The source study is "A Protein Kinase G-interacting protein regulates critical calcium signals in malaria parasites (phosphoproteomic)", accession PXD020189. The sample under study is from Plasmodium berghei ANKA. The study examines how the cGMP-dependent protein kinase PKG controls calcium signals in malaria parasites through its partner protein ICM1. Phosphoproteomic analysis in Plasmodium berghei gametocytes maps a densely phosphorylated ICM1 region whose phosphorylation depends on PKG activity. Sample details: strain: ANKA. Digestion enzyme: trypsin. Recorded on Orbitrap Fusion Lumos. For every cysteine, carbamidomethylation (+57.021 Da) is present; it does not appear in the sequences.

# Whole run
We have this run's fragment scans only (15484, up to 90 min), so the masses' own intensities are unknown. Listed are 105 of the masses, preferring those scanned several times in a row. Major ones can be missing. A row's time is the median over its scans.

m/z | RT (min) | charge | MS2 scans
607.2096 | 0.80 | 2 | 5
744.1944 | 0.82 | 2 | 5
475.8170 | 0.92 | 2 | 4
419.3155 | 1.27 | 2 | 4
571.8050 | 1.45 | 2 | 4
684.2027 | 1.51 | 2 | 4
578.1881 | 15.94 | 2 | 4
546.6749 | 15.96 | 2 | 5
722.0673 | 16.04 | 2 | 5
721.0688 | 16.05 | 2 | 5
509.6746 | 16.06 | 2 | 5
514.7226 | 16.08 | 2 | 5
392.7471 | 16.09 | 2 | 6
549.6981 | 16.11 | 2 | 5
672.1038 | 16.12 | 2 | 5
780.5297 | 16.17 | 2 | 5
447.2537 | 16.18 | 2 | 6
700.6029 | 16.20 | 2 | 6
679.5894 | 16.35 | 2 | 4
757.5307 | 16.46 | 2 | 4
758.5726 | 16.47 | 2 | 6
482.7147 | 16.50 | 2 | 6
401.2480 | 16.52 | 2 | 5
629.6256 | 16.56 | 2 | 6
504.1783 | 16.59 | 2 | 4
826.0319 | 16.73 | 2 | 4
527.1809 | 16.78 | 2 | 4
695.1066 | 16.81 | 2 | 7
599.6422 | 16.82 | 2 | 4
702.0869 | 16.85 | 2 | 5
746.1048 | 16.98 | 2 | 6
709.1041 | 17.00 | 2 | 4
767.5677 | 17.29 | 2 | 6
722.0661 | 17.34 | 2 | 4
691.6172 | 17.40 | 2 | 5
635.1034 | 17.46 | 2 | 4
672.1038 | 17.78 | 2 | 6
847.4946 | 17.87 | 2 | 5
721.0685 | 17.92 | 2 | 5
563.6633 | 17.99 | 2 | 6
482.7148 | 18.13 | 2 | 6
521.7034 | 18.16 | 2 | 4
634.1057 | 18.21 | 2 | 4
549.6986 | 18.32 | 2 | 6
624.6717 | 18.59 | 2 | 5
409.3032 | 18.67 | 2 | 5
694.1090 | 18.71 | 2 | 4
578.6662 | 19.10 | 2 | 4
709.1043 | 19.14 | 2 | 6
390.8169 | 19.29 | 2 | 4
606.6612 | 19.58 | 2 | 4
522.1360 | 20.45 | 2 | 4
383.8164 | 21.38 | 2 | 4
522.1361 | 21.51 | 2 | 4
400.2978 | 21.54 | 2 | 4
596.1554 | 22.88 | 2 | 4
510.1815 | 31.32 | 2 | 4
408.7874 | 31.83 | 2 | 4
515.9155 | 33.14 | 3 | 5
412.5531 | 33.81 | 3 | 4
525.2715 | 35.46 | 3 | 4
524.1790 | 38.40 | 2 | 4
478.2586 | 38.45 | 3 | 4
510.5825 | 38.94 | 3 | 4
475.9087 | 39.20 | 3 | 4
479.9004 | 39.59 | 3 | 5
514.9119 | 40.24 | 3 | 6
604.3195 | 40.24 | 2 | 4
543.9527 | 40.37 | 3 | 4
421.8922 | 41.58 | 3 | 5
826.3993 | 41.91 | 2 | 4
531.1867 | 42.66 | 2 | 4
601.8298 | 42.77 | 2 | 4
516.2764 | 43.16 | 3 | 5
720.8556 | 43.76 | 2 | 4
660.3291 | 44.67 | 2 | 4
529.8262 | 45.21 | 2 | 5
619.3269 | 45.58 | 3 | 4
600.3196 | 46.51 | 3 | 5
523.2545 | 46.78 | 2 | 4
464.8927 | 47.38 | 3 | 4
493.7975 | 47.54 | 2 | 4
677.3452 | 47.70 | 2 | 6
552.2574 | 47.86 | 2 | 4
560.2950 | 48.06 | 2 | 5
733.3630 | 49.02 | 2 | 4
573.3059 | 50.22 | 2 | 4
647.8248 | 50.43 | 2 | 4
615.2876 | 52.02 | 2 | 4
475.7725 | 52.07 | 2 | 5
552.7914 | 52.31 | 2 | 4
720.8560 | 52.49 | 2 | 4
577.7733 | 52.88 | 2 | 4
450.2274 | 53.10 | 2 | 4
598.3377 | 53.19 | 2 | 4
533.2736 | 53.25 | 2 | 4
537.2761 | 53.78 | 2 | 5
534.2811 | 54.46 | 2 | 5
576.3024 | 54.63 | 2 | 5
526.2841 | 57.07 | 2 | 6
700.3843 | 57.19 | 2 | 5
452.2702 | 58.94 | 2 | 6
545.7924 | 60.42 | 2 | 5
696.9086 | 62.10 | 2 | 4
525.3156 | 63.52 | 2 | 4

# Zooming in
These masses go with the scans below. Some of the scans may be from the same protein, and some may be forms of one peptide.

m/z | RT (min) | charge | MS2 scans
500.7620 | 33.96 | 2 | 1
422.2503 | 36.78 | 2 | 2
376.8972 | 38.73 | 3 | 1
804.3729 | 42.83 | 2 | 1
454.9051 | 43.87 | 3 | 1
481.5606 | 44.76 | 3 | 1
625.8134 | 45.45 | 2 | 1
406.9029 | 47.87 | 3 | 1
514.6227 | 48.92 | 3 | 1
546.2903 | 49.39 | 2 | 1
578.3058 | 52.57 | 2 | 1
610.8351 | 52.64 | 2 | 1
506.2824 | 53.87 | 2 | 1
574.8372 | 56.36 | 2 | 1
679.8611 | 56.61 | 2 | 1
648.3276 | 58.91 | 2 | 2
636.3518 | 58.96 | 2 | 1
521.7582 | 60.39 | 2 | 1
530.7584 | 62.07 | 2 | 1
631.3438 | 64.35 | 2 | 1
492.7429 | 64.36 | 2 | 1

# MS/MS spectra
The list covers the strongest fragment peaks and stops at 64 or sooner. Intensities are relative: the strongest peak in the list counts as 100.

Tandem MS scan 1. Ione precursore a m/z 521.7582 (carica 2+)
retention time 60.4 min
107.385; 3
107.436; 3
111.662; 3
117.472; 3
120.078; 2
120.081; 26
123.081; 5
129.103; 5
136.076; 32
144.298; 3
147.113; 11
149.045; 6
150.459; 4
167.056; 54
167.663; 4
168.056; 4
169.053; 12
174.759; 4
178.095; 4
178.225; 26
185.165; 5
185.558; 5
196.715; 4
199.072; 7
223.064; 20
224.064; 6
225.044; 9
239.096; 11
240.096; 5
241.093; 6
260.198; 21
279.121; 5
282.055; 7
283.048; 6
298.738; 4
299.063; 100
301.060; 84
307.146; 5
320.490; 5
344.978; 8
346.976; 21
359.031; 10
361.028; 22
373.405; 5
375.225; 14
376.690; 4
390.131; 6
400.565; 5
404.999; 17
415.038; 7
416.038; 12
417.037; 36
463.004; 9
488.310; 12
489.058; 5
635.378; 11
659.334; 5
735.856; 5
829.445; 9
First choice: EDYFIDLK - secure
Source protein: Leucine-rich repeat protein (PBANKA_1012500, A0A509AN43)
Marked peaks:
ion	m/z
imm(F)	120.081
y1-H2O	129.103
imm(Y)	136.076
y1	147.113
y2	260.198
y3	375.225
b3-H2O	390.131
y4	488.310
y5	635.378

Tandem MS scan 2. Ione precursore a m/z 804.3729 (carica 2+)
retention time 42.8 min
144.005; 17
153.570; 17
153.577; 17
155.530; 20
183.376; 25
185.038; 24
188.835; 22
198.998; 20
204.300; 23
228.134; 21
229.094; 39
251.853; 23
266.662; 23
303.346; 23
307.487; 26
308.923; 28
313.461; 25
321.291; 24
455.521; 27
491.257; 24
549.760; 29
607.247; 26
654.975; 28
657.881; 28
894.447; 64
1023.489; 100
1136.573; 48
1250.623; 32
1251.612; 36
First choice: NNENIEYLNASGNR - probable
Source protein: Leucine-rich repeat protein (PBANKA_1012500, A0A509AN43)
Marked peaks:
ion	m/z
b2	229.094
y8	894.447
y9	1023.489
y10	1136.573
y11	1250.623

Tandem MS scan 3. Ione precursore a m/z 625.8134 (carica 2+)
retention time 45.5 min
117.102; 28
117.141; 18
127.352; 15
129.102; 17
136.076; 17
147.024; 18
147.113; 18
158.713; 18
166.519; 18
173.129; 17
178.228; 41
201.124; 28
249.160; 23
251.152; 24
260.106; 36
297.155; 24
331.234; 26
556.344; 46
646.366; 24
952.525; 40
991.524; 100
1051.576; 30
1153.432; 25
First choice: VCSNSFPQALK - probable
Source protein: Leucine-rich repeat protein (PBANKA_1012500, A0A509AN43)
Marked peaks:
ion	m/z
y1-H2O	129.102
y1	147.113
b2	260.106
PQA internal	297.155
y3	331.234
y5	556.344
y9	991.524

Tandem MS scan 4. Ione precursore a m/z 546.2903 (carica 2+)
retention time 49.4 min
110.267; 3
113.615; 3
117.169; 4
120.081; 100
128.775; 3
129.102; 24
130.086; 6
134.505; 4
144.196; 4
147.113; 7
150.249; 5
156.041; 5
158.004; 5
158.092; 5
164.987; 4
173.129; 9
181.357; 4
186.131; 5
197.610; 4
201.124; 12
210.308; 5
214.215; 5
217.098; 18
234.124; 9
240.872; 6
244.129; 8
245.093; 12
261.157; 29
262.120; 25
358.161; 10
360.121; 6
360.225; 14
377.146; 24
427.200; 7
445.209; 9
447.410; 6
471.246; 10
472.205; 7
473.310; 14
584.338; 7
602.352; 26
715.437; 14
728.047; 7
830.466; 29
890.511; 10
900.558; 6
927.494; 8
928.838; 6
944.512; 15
First choice: FNDIELVNK - secure
Source protein: Leucine-rich repeat protein (PBANKA_1012500, A0A509AN43)
Marked peaks:
ion	m/z
imm(F)	120.081
y1-H2O	129.102
y1-NH3	130.086
y1	147.113
a2	234.124
y2-NH3	244.129
b2-NH3	245.093
y2	261.157
b2	262.120
DIE internal	358.161
b3-NH3	360.121
y3	360.225
b3	377.146
DIEL internal	471.246
NDIE internal	472.205
y4	473.310
y5-H2O	584.338
y5	602.352
y6	715.437
y7	830.466
y8	944.512

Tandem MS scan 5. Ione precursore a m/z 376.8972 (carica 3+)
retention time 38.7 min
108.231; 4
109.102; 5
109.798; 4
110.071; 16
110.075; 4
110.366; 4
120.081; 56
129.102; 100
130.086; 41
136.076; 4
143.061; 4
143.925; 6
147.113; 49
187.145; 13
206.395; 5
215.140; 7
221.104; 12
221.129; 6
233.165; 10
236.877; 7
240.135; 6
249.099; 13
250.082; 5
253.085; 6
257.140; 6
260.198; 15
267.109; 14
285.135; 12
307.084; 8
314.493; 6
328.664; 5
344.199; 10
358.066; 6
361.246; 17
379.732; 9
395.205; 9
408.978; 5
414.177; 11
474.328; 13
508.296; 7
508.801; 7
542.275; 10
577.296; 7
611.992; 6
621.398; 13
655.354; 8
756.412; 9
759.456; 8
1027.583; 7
First choice: IKEHFITIK - secure
Source protein: Leucine-rich repeat protein (PBANKA_1012500, A0A509AN43)
Marked peaks:
ion	m/z
imm(H)	110.071
imm(F)	120.081
y1-H2O	129.102
y1-NH3	130.086
y1	147.113
y2	260.198
y3	361.246
y6²⁺	379.732
KEH internal	395.205
EHF internal	414.177
y4	474.328
b4	508.296
KEHF internal	542.275
y5	621.398
b5	655.354

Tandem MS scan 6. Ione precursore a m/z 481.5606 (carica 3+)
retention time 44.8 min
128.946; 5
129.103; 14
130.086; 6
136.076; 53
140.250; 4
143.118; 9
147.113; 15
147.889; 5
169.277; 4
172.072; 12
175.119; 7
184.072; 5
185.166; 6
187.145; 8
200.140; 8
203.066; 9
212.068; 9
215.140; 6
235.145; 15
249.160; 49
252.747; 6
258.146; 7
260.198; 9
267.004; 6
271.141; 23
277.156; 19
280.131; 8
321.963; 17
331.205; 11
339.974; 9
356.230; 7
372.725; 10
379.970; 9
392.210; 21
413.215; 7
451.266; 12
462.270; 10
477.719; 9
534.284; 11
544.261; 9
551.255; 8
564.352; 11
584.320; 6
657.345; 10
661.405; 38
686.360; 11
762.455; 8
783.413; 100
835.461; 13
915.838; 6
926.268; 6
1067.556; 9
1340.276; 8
First choice: NNIFCHIMHEK - probable
Source protein: Uncharacterized protein (PBANKA_1317900, A0A509ARN9)
Marked peaks:
ion	m/z
y1-H2O	129.103
y1-NH3	130.086
y1	147.113
b2-NH3	212.068
y2-H2O	258.146
y3	413.215
y7²⁺	477.719
y4	544.261
y8²⁺	551.255
y5	657.345

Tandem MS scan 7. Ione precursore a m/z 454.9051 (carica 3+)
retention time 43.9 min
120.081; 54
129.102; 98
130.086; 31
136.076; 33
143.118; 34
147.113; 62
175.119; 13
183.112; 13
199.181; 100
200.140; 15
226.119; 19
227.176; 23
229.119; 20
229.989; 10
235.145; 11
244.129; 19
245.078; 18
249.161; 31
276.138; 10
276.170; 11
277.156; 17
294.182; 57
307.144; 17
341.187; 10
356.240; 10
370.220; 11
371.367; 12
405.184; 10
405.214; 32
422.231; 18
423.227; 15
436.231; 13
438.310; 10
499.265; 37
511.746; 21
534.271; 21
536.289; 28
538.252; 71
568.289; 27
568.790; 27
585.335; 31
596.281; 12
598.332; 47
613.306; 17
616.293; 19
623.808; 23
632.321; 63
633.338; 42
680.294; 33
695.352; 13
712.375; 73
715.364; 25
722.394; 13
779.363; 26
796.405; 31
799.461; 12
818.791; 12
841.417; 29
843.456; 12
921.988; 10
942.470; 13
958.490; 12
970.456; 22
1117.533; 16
First choice: VNRIDNIDEFK - secure
Source protein: Leucine-rich repeat protein (PBANKA_1012500, A0A509AN43)
Marked peaks:
ion	m/z
imm(F)	120.081
y1-H2O	129.102
y1-NH3	130.086
y1	147.113
y2-H2O	276.170
y2-NH3	277.156
y2	294.182
b3	370.220
y3-H2O	405.214
y3	423.227
NRID internal	499.265
y4	538.252
b5	598.332
y10-NH3²⁺	623.808
y10²⁺	632.321
b6-NH3	695.352
b6	712.375

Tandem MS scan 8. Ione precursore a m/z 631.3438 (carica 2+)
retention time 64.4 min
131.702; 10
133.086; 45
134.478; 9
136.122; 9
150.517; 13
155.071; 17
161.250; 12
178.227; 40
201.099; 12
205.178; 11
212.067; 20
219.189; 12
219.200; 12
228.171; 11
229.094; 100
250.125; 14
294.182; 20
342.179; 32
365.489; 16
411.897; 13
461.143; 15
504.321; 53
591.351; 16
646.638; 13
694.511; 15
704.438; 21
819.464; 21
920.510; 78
First choice: NNITDISPLFK - secure
Source protein: Leucine-rich repeat protein (PBANKA_1012500, A0A509AN43)
Marked peaks:
ion	m/z
a2	201.099
b2-NH3	212.067
b2	229.094
y2	294.182
b3	342.179
y4	504.321
y5	591.351
y6	704.438
y7	819.464
y8	920.510

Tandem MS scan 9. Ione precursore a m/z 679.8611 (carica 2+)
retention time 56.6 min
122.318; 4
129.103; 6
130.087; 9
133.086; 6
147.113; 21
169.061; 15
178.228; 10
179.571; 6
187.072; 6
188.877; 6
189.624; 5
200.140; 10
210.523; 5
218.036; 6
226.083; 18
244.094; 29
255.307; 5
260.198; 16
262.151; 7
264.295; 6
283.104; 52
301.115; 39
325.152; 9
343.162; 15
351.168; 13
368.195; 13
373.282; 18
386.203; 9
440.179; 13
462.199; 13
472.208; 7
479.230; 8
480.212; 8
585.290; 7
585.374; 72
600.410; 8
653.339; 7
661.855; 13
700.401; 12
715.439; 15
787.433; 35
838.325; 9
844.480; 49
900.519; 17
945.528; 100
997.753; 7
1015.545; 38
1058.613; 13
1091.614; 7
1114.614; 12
First choice: EGNLTEDNLLLK - secure
Source protein: Uncharacterized protein (PBANKA_1317900, A0A509ARN9)
Marked peaks:
ion	m/z
y1-H2O	129.103
y1-NH3	130.087
y1	147.113
b2-H2O	169.061
b2	187.072
y2	260.198
b3-H2O	283.104
b3	301.115
y3	373.282
GNLT internal	386.203
EDNL internal	472.208
y5	600.410
y6	715.439
y7	844.480
y8	945.528
y9	1058.613
Probably co-isolated: ENVDLSDPILSR [z=2] - b2 244.094, y2 262.151, b3 343.162, y5 585.374, y6 700.401, y7 787.433, y8 900.519, y9 1015.545, y10 1114.614

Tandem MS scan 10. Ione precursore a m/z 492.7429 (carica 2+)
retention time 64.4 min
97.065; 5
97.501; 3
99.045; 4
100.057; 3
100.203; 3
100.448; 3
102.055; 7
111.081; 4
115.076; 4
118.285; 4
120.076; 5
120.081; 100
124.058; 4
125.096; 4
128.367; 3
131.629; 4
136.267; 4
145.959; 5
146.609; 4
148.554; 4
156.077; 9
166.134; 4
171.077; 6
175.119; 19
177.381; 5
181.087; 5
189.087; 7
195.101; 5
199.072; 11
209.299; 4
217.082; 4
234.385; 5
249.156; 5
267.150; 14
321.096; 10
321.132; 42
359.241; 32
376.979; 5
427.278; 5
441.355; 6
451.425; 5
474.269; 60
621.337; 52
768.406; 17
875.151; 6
First choice: ESFFDALR - secure
Source protein: Uncharacterized protein (PBANKA_1317900, A0A509ARN9)
Marked peaks:
ion	m/z
a1	102.055
imm(F)	120.081
y1	175.119
a2	189.087
b2-H2O	199.072
b2	217.082
y3	359.241
y4	474.269
y5	621.337
y6	768.406

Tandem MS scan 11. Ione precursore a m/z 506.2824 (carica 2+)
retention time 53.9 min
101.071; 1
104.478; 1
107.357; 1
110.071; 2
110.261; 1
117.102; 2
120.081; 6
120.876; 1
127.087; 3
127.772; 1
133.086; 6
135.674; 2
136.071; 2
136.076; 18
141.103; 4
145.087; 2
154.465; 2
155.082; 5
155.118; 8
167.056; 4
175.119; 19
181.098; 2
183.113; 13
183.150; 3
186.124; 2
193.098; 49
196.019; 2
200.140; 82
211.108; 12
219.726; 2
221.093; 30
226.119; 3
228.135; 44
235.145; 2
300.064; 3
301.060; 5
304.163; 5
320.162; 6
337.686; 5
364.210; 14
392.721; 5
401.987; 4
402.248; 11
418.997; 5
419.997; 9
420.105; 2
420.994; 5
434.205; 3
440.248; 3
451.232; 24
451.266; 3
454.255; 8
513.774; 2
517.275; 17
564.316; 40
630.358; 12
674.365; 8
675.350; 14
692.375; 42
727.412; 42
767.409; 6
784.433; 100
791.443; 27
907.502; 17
First choice: NLGPLDNLR - secure
Source protein: Leucine-rich repeat protein (PBANKA_1012500, A0A509AN43)
Marked peaks:
ion	m/z
GP-CO internal	127.087
GP internal	155.082
y1	175.119
a2	200.140
b2-NH3	211.108
b2	228.135
y6²⁺	364.210
y7²⁺	392.721
y3	402.248
y4	517.275
y5	630.358
y6	727.412
y7-NH3	767.409
y7	784.433
Probably co-isolated: GYVQIFER [z=2] - b2 221.093, y2 304.163, b3 320.162, y3 451.232, y4 564.316, y5 692.375, y6 791.443

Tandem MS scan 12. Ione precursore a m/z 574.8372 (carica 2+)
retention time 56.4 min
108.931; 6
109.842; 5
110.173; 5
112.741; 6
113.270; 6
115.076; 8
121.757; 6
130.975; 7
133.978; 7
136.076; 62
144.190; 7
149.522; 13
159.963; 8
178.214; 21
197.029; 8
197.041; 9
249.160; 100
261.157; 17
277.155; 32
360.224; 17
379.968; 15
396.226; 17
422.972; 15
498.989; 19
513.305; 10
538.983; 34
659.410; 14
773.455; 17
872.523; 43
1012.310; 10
First choice: YIVNVSLVNK - secure
Source protein: Leucine-rich repeat protein (PBANKA_1012500, A0A509AN43)
Marked peaks:
ion	m/z
imm(Y)	136.076
a2	249.160
y2	261.157
b2	277.155
y3	360.224
y6	659.410
y7	773.455
y8	872.523

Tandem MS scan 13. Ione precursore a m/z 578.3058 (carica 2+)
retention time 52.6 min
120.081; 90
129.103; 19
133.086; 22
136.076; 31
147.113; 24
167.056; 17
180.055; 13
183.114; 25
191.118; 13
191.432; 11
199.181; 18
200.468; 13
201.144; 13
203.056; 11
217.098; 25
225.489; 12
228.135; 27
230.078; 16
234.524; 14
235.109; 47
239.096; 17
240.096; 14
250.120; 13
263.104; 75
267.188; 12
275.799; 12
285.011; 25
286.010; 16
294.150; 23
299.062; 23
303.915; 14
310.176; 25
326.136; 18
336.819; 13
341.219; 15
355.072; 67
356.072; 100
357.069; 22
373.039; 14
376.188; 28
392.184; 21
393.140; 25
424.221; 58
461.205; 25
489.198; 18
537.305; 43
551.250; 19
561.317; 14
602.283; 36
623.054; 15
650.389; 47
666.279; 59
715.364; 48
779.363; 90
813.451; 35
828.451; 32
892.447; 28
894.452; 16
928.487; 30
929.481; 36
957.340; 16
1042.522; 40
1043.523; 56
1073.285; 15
First choice: INDYLINYK - secure
Source protein: Uncharacterized protein (PBANKA_1317900, A0A509ARN9)
Marked peaks:
ion	m/z
y1-H2O	129.103
imm(Y)	136.076
y1	147.113
b2	228.135
y2	310.176
b3-NH3	326.136
LIN internal	341.219
DYL internal	392.184
NDY internal	393.140
y3	424.221
b4-NH3	489.198
y4	537.305
b5-NH3	602.283
y5	650.389
b6-NH3	715.364
y6	813.451
y7	928.487
y8	1042.522
Probably co-isolated: FDILDQEM[Oxidation]K [z=2] - b2 263.104, y2 294.150, b3 376.188, y4 551.250, y5 666.279, y6 779.363, y7 892.447

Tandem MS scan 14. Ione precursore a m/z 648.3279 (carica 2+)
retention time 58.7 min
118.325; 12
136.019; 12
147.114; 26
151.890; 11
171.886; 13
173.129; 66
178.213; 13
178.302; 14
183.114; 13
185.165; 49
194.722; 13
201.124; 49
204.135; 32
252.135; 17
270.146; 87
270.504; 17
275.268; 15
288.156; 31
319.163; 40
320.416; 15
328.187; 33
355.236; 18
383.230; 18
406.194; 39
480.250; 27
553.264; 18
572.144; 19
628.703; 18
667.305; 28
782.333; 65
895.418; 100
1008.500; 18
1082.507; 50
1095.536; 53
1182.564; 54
First choice: LSSILDNFSN[Deamidated]GK - secure
Source protein: Uncharacterized protein (PBANKA_1317900, A0A509ARN9)
Marked peaks:
ion	m/z
y1	147.114
a2	173.129
b2-H2O	183.114
b2	201.124
y2	204.135
b3-H2O	270.146
b3	288.156
y3	319.163
b4-H2O	383.230
y4	406.194
y5	553.264
y6	667.305
y7	782.333
y8	895.418
y9	1008.500
y10	1095.536
y11	1182.564

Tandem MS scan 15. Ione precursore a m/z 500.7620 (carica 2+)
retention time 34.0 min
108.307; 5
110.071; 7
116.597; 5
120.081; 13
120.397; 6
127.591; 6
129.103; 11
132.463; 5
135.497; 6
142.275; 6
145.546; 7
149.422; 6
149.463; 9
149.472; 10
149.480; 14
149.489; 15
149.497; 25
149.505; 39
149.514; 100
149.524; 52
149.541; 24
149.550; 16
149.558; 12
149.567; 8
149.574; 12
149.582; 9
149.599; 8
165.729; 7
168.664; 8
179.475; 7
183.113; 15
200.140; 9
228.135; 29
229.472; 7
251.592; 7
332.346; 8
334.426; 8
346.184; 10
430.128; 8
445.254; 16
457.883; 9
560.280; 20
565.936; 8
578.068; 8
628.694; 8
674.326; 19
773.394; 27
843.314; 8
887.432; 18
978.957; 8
First choice: INVNDVGNR - secure
Source protein: Uncharacterized protein (PBANKA_1317900, A0A509ARN9)
Marked peaks:
ion	m/z
a2	200.140
b2	228.135
y3	346.184
y4	445.254
y5	560.280
y6	674.326
y7	773.394
y8	887.432

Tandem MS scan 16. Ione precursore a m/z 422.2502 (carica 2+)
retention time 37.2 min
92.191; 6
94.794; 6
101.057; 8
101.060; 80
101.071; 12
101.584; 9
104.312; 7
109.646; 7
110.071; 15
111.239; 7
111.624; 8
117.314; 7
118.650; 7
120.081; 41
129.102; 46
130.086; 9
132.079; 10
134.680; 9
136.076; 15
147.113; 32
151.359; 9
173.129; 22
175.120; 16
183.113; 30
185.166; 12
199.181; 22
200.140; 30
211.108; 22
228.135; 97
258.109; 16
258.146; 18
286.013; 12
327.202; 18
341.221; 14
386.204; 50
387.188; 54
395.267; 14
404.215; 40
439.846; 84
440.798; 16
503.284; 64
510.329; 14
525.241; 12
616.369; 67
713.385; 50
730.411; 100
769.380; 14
First choice: INLVQEK - probable
Source protein: Leucine-rich repeat protein (PBANKA_1012500, A0A509AN43)
Marked peaks:
ion	m/z
imm(Q)	101.071
y1-H2O	129.102
y1-NH3	130.086
y1	147.113
a2	200.140
b2-NH3	211.108
b2	228.135
QE internal	258.109
y2-H2O	258.146
NLV internal	327.202
b3	341.221
y3-H2O	386.204
y3-NH3	387.188
y3	404.215
y4	503.284
y5	616.369
y6-NH3	713.385
y6	730.411

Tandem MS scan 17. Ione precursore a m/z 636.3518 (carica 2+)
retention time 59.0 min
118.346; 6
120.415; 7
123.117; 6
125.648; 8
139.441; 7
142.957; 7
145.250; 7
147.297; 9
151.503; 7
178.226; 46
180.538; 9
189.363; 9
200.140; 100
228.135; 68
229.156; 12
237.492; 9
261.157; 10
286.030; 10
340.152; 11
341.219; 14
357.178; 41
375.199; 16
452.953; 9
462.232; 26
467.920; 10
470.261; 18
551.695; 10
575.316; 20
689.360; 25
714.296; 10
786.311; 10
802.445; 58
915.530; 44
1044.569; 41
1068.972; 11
First choice: NLEILNLSNNK - secure
Source protein: Leucine-rich repeat protein (PBANKA_1012500, A0A509AN43)
Marked peaks:
ion	m/z
a2	200.140
b2	228.135
y2	261.157
b3-NH3	340.152
ILN internal	341.219
b3	357.178
y3	375.199
y4	462.232
b4	470.261
y5	575.316
y6	689.360
y7	802.445
y8	915.530
y9	1044.569

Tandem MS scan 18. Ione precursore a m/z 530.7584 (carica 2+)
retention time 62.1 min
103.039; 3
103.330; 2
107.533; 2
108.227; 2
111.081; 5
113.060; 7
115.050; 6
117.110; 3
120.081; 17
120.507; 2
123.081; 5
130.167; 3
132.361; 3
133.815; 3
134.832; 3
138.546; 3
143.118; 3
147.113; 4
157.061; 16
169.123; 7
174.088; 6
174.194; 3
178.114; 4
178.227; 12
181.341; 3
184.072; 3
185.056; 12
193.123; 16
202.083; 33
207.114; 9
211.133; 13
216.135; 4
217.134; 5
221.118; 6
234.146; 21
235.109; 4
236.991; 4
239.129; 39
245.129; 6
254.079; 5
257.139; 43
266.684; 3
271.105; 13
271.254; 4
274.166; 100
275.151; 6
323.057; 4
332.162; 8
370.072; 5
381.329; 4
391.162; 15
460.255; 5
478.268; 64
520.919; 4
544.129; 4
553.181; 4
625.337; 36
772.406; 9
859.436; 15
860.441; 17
First choice: SNSFFPFSK - secure
Source protein: Uncharacterized protein (PBANKA_1317900, A0A509ARN9)
Marked peaks:
ion	m/z
imm(F)	120.081
y1	147.113
a2	174.088
b2-H2O	184.072
b2-NH3	185.056
b2	202.083
y2-H2O	216.135
y2	234.146
b3-H2O	271.105
PFS internal	332.162
y4-H2O	460.255
y4	478.268
y5	625.337
y6	772.406
y7	859.436

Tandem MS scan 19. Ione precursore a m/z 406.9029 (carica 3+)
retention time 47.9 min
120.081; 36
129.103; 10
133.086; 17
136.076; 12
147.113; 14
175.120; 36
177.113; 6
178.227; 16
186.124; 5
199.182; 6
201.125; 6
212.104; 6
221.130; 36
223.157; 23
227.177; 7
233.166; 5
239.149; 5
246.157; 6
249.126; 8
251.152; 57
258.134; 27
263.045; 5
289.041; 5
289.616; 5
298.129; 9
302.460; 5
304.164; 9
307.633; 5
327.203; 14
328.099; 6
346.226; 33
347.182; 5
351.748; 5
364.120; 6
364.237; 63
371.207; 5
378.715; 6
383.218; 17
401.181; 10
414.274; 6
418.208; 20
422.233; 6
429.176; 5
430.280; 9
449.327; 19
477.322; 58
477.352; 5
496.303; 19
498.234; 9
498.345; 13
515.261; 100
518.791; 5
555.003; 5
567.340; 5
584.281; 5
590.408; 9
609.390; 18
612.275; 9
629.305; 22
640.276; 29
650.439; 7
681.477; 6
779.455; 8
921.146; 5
First choice: HLLLINPNER - secure
Source protein: Uncharacterized protein (PBANKA_1317900, A0A509ARN9)
Marked peaks:
ion	m/z
y1	175.120
LL-CO internal	199.182
NP internal	212.104
a2	223.157
LL internal	227.177
y4-H2O²⁺	249.126
b2	251.152
y4²⁺	258.134
y2	304.164
b3-H2O	346.226
b3	364.237
y3-NH3	401.181
y3	418.208
a4	449.327
b4	477.322
y4-NH3	498.234
y4	515.261
b5	590.408
y5-NH3	612.275
y5	629.305

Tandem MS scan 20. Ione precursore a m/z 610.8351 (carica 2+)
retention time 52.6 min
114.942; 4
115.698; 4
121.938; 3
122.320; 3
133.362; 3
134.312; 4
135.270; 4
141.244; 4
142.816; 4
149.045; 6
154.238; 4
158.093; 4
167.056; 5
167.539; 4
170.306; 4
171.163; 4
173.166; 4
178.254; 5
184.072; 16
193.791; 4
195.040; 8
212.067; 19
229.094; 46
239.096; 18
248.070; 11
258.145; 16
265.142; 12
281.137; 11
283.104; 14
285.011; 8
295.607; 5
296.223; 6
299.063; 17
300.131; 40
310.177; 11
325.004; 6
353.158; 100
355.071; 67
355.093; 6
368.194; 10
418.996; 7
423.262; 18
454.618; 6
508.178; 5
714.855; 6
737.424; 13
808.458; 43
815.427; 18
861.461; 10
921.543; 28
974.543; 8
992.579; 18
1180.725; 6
First choice: NNALANSILYK - secure
Source protein: Leucine-rich repeat protein (PBANKA_1012500, A0A509AN43)
Marked peaks:
ion	m/z
b2-NH3	212.067
b2	229.094
b3-NH3	283.104
b3	300.131
y2	310.177
y3	423.262
y6	737.424
y7	808.458
y8	921.543
y9	992.579

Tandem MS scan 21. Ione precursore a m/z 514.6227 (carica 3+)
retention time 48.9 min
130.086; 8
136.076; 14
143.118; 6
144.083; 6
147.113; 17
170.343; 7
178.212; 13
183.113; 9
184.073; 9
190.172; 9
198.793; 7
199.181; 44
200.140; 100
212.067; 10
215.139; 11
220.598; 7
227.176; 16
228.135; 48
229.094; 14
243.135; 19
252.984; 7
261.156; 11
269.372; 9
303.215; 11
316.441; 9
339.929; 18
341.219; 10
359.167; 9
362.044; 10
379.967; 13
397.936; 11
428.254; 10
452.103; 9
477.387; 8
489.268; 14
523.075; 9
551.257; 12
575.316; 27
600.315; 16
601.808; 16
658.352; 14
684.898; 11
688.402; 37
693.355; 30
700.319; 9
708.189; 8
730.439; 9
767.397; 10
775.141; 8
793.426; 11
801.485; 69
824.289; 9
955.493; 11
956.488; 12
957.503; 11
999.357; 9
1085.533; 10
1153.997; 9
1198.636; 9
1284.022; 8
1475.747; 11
First choice: IILDNNEIKNIDK - probable
Source protein: Leucine-rich repeat protein (PBANKA_1012500, A0A509AN43)
Marked peaks:
ion	m/z
y1-NH3	130.086
y1	147.113
a2	199.181
b2	227.176
y4	489.268
b10-H2O²⁺	575.316
y10²⁺	601.808
y11²⁺	658.352
y6	730.439

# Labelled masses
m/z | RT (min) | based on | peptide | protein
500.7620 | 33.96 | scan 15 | INVNDVGNR | Uncharacterized protein (A0A509ARN9)
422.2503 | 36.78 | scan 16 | INLVQEK | Leucine-rich repeat protein (A0A509AN43)
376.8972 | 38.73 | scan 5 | IKEHFITIK | Leucine-rich repeat protein (A0A509AN43)
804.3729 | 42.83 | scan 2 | NNENIEYLNASGNR | Leucine-rich repeat protein (A0A509AN43)
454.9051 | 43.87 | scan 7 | VNRIDNIDEFK | Leucine-rich repeat protein (A0A509AN43)
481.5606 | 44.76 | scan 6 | NNIFCHIMHEK | Uncharacterized protein (A0A509ARN9)
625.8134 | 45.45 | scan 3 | VCSNSFPQALK | Leucine-rich repeat protein (A0A509AN43)
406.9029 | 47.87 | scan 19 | HLLLINPNER | Uncharacterized protein (A0A509ARN9)
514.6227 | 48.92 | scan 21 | IILDNNEIKNIDK | Leucine-rich repeat protein (A0A509AN43)
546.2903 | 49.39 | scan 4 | FNDIELVNK | Leucine-rich repeat protein (A0A509AN43)
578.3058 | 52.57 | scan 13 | INDYLINYK | Uncharacterized protein (A0A509ARN9)
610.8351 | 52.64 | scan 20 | NNALANSILYK | Leucine-rich repeat protein (A0A509AN43)
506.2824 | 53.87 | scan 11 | NLGPLDNLR | Leucine-rich repeat protein (A0A509AN43)
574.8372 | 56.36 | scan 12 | YIVNVSLVNK | Leucine-rich repeat protein (A0A509AN43)
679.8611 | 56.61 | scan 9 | EGNLTEDNLLLK | Uncharacterized protein (A0A509ARN9)
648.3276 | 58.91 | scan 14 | LSSILDNFSN[Deamidated]GK | Uncharacterized protein (A0A509ARN9)
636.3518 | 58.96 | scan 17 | NLEILNLSNNK | Leucine-rich repeat protein (A0A509AN43)
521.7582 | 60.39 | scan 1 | EDYFIDLK | Leucine-rich repeat protein (A0A509AN43)
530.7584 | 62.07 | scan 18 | SNSFFPFSK | Uncharacterized protein (A0A509ARN9)
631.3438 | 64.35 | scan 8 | NNITDISPLFK | Leucine-rich repeat protein (A0A509AN43)
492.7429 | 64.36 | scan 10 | ESFFDALR | Uncharacterized protein (A0A509ARN9)

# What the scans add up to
- Scans 1, 2, 3, 4, 5, 7, 8, 11, 12, 16, 17, 20 and 21: 13 peptides of Leucine-rich repeat protein (PBANKA_1012500, A0A509AN43). These scans cover residues 58-68, 157-170, 198-208, 249-255, 491-498, 578-587, 897-905, 1046-1058, 1217-1225, 1301-1311, 1315-1325, 1353-1363 and 1382-1390 of its 1488 residues.
- Scans 6, 9, 10, 13, 14, 15, 18 and 19: 8 peptides of Uncharacterized protein (PBANKA_1317900, A0A509ARN9). These scans cover residues 125-133, 450-460, 501-512, 526-533, 770-778, 1019-1039 and 1158-1167 of its 1368 residues.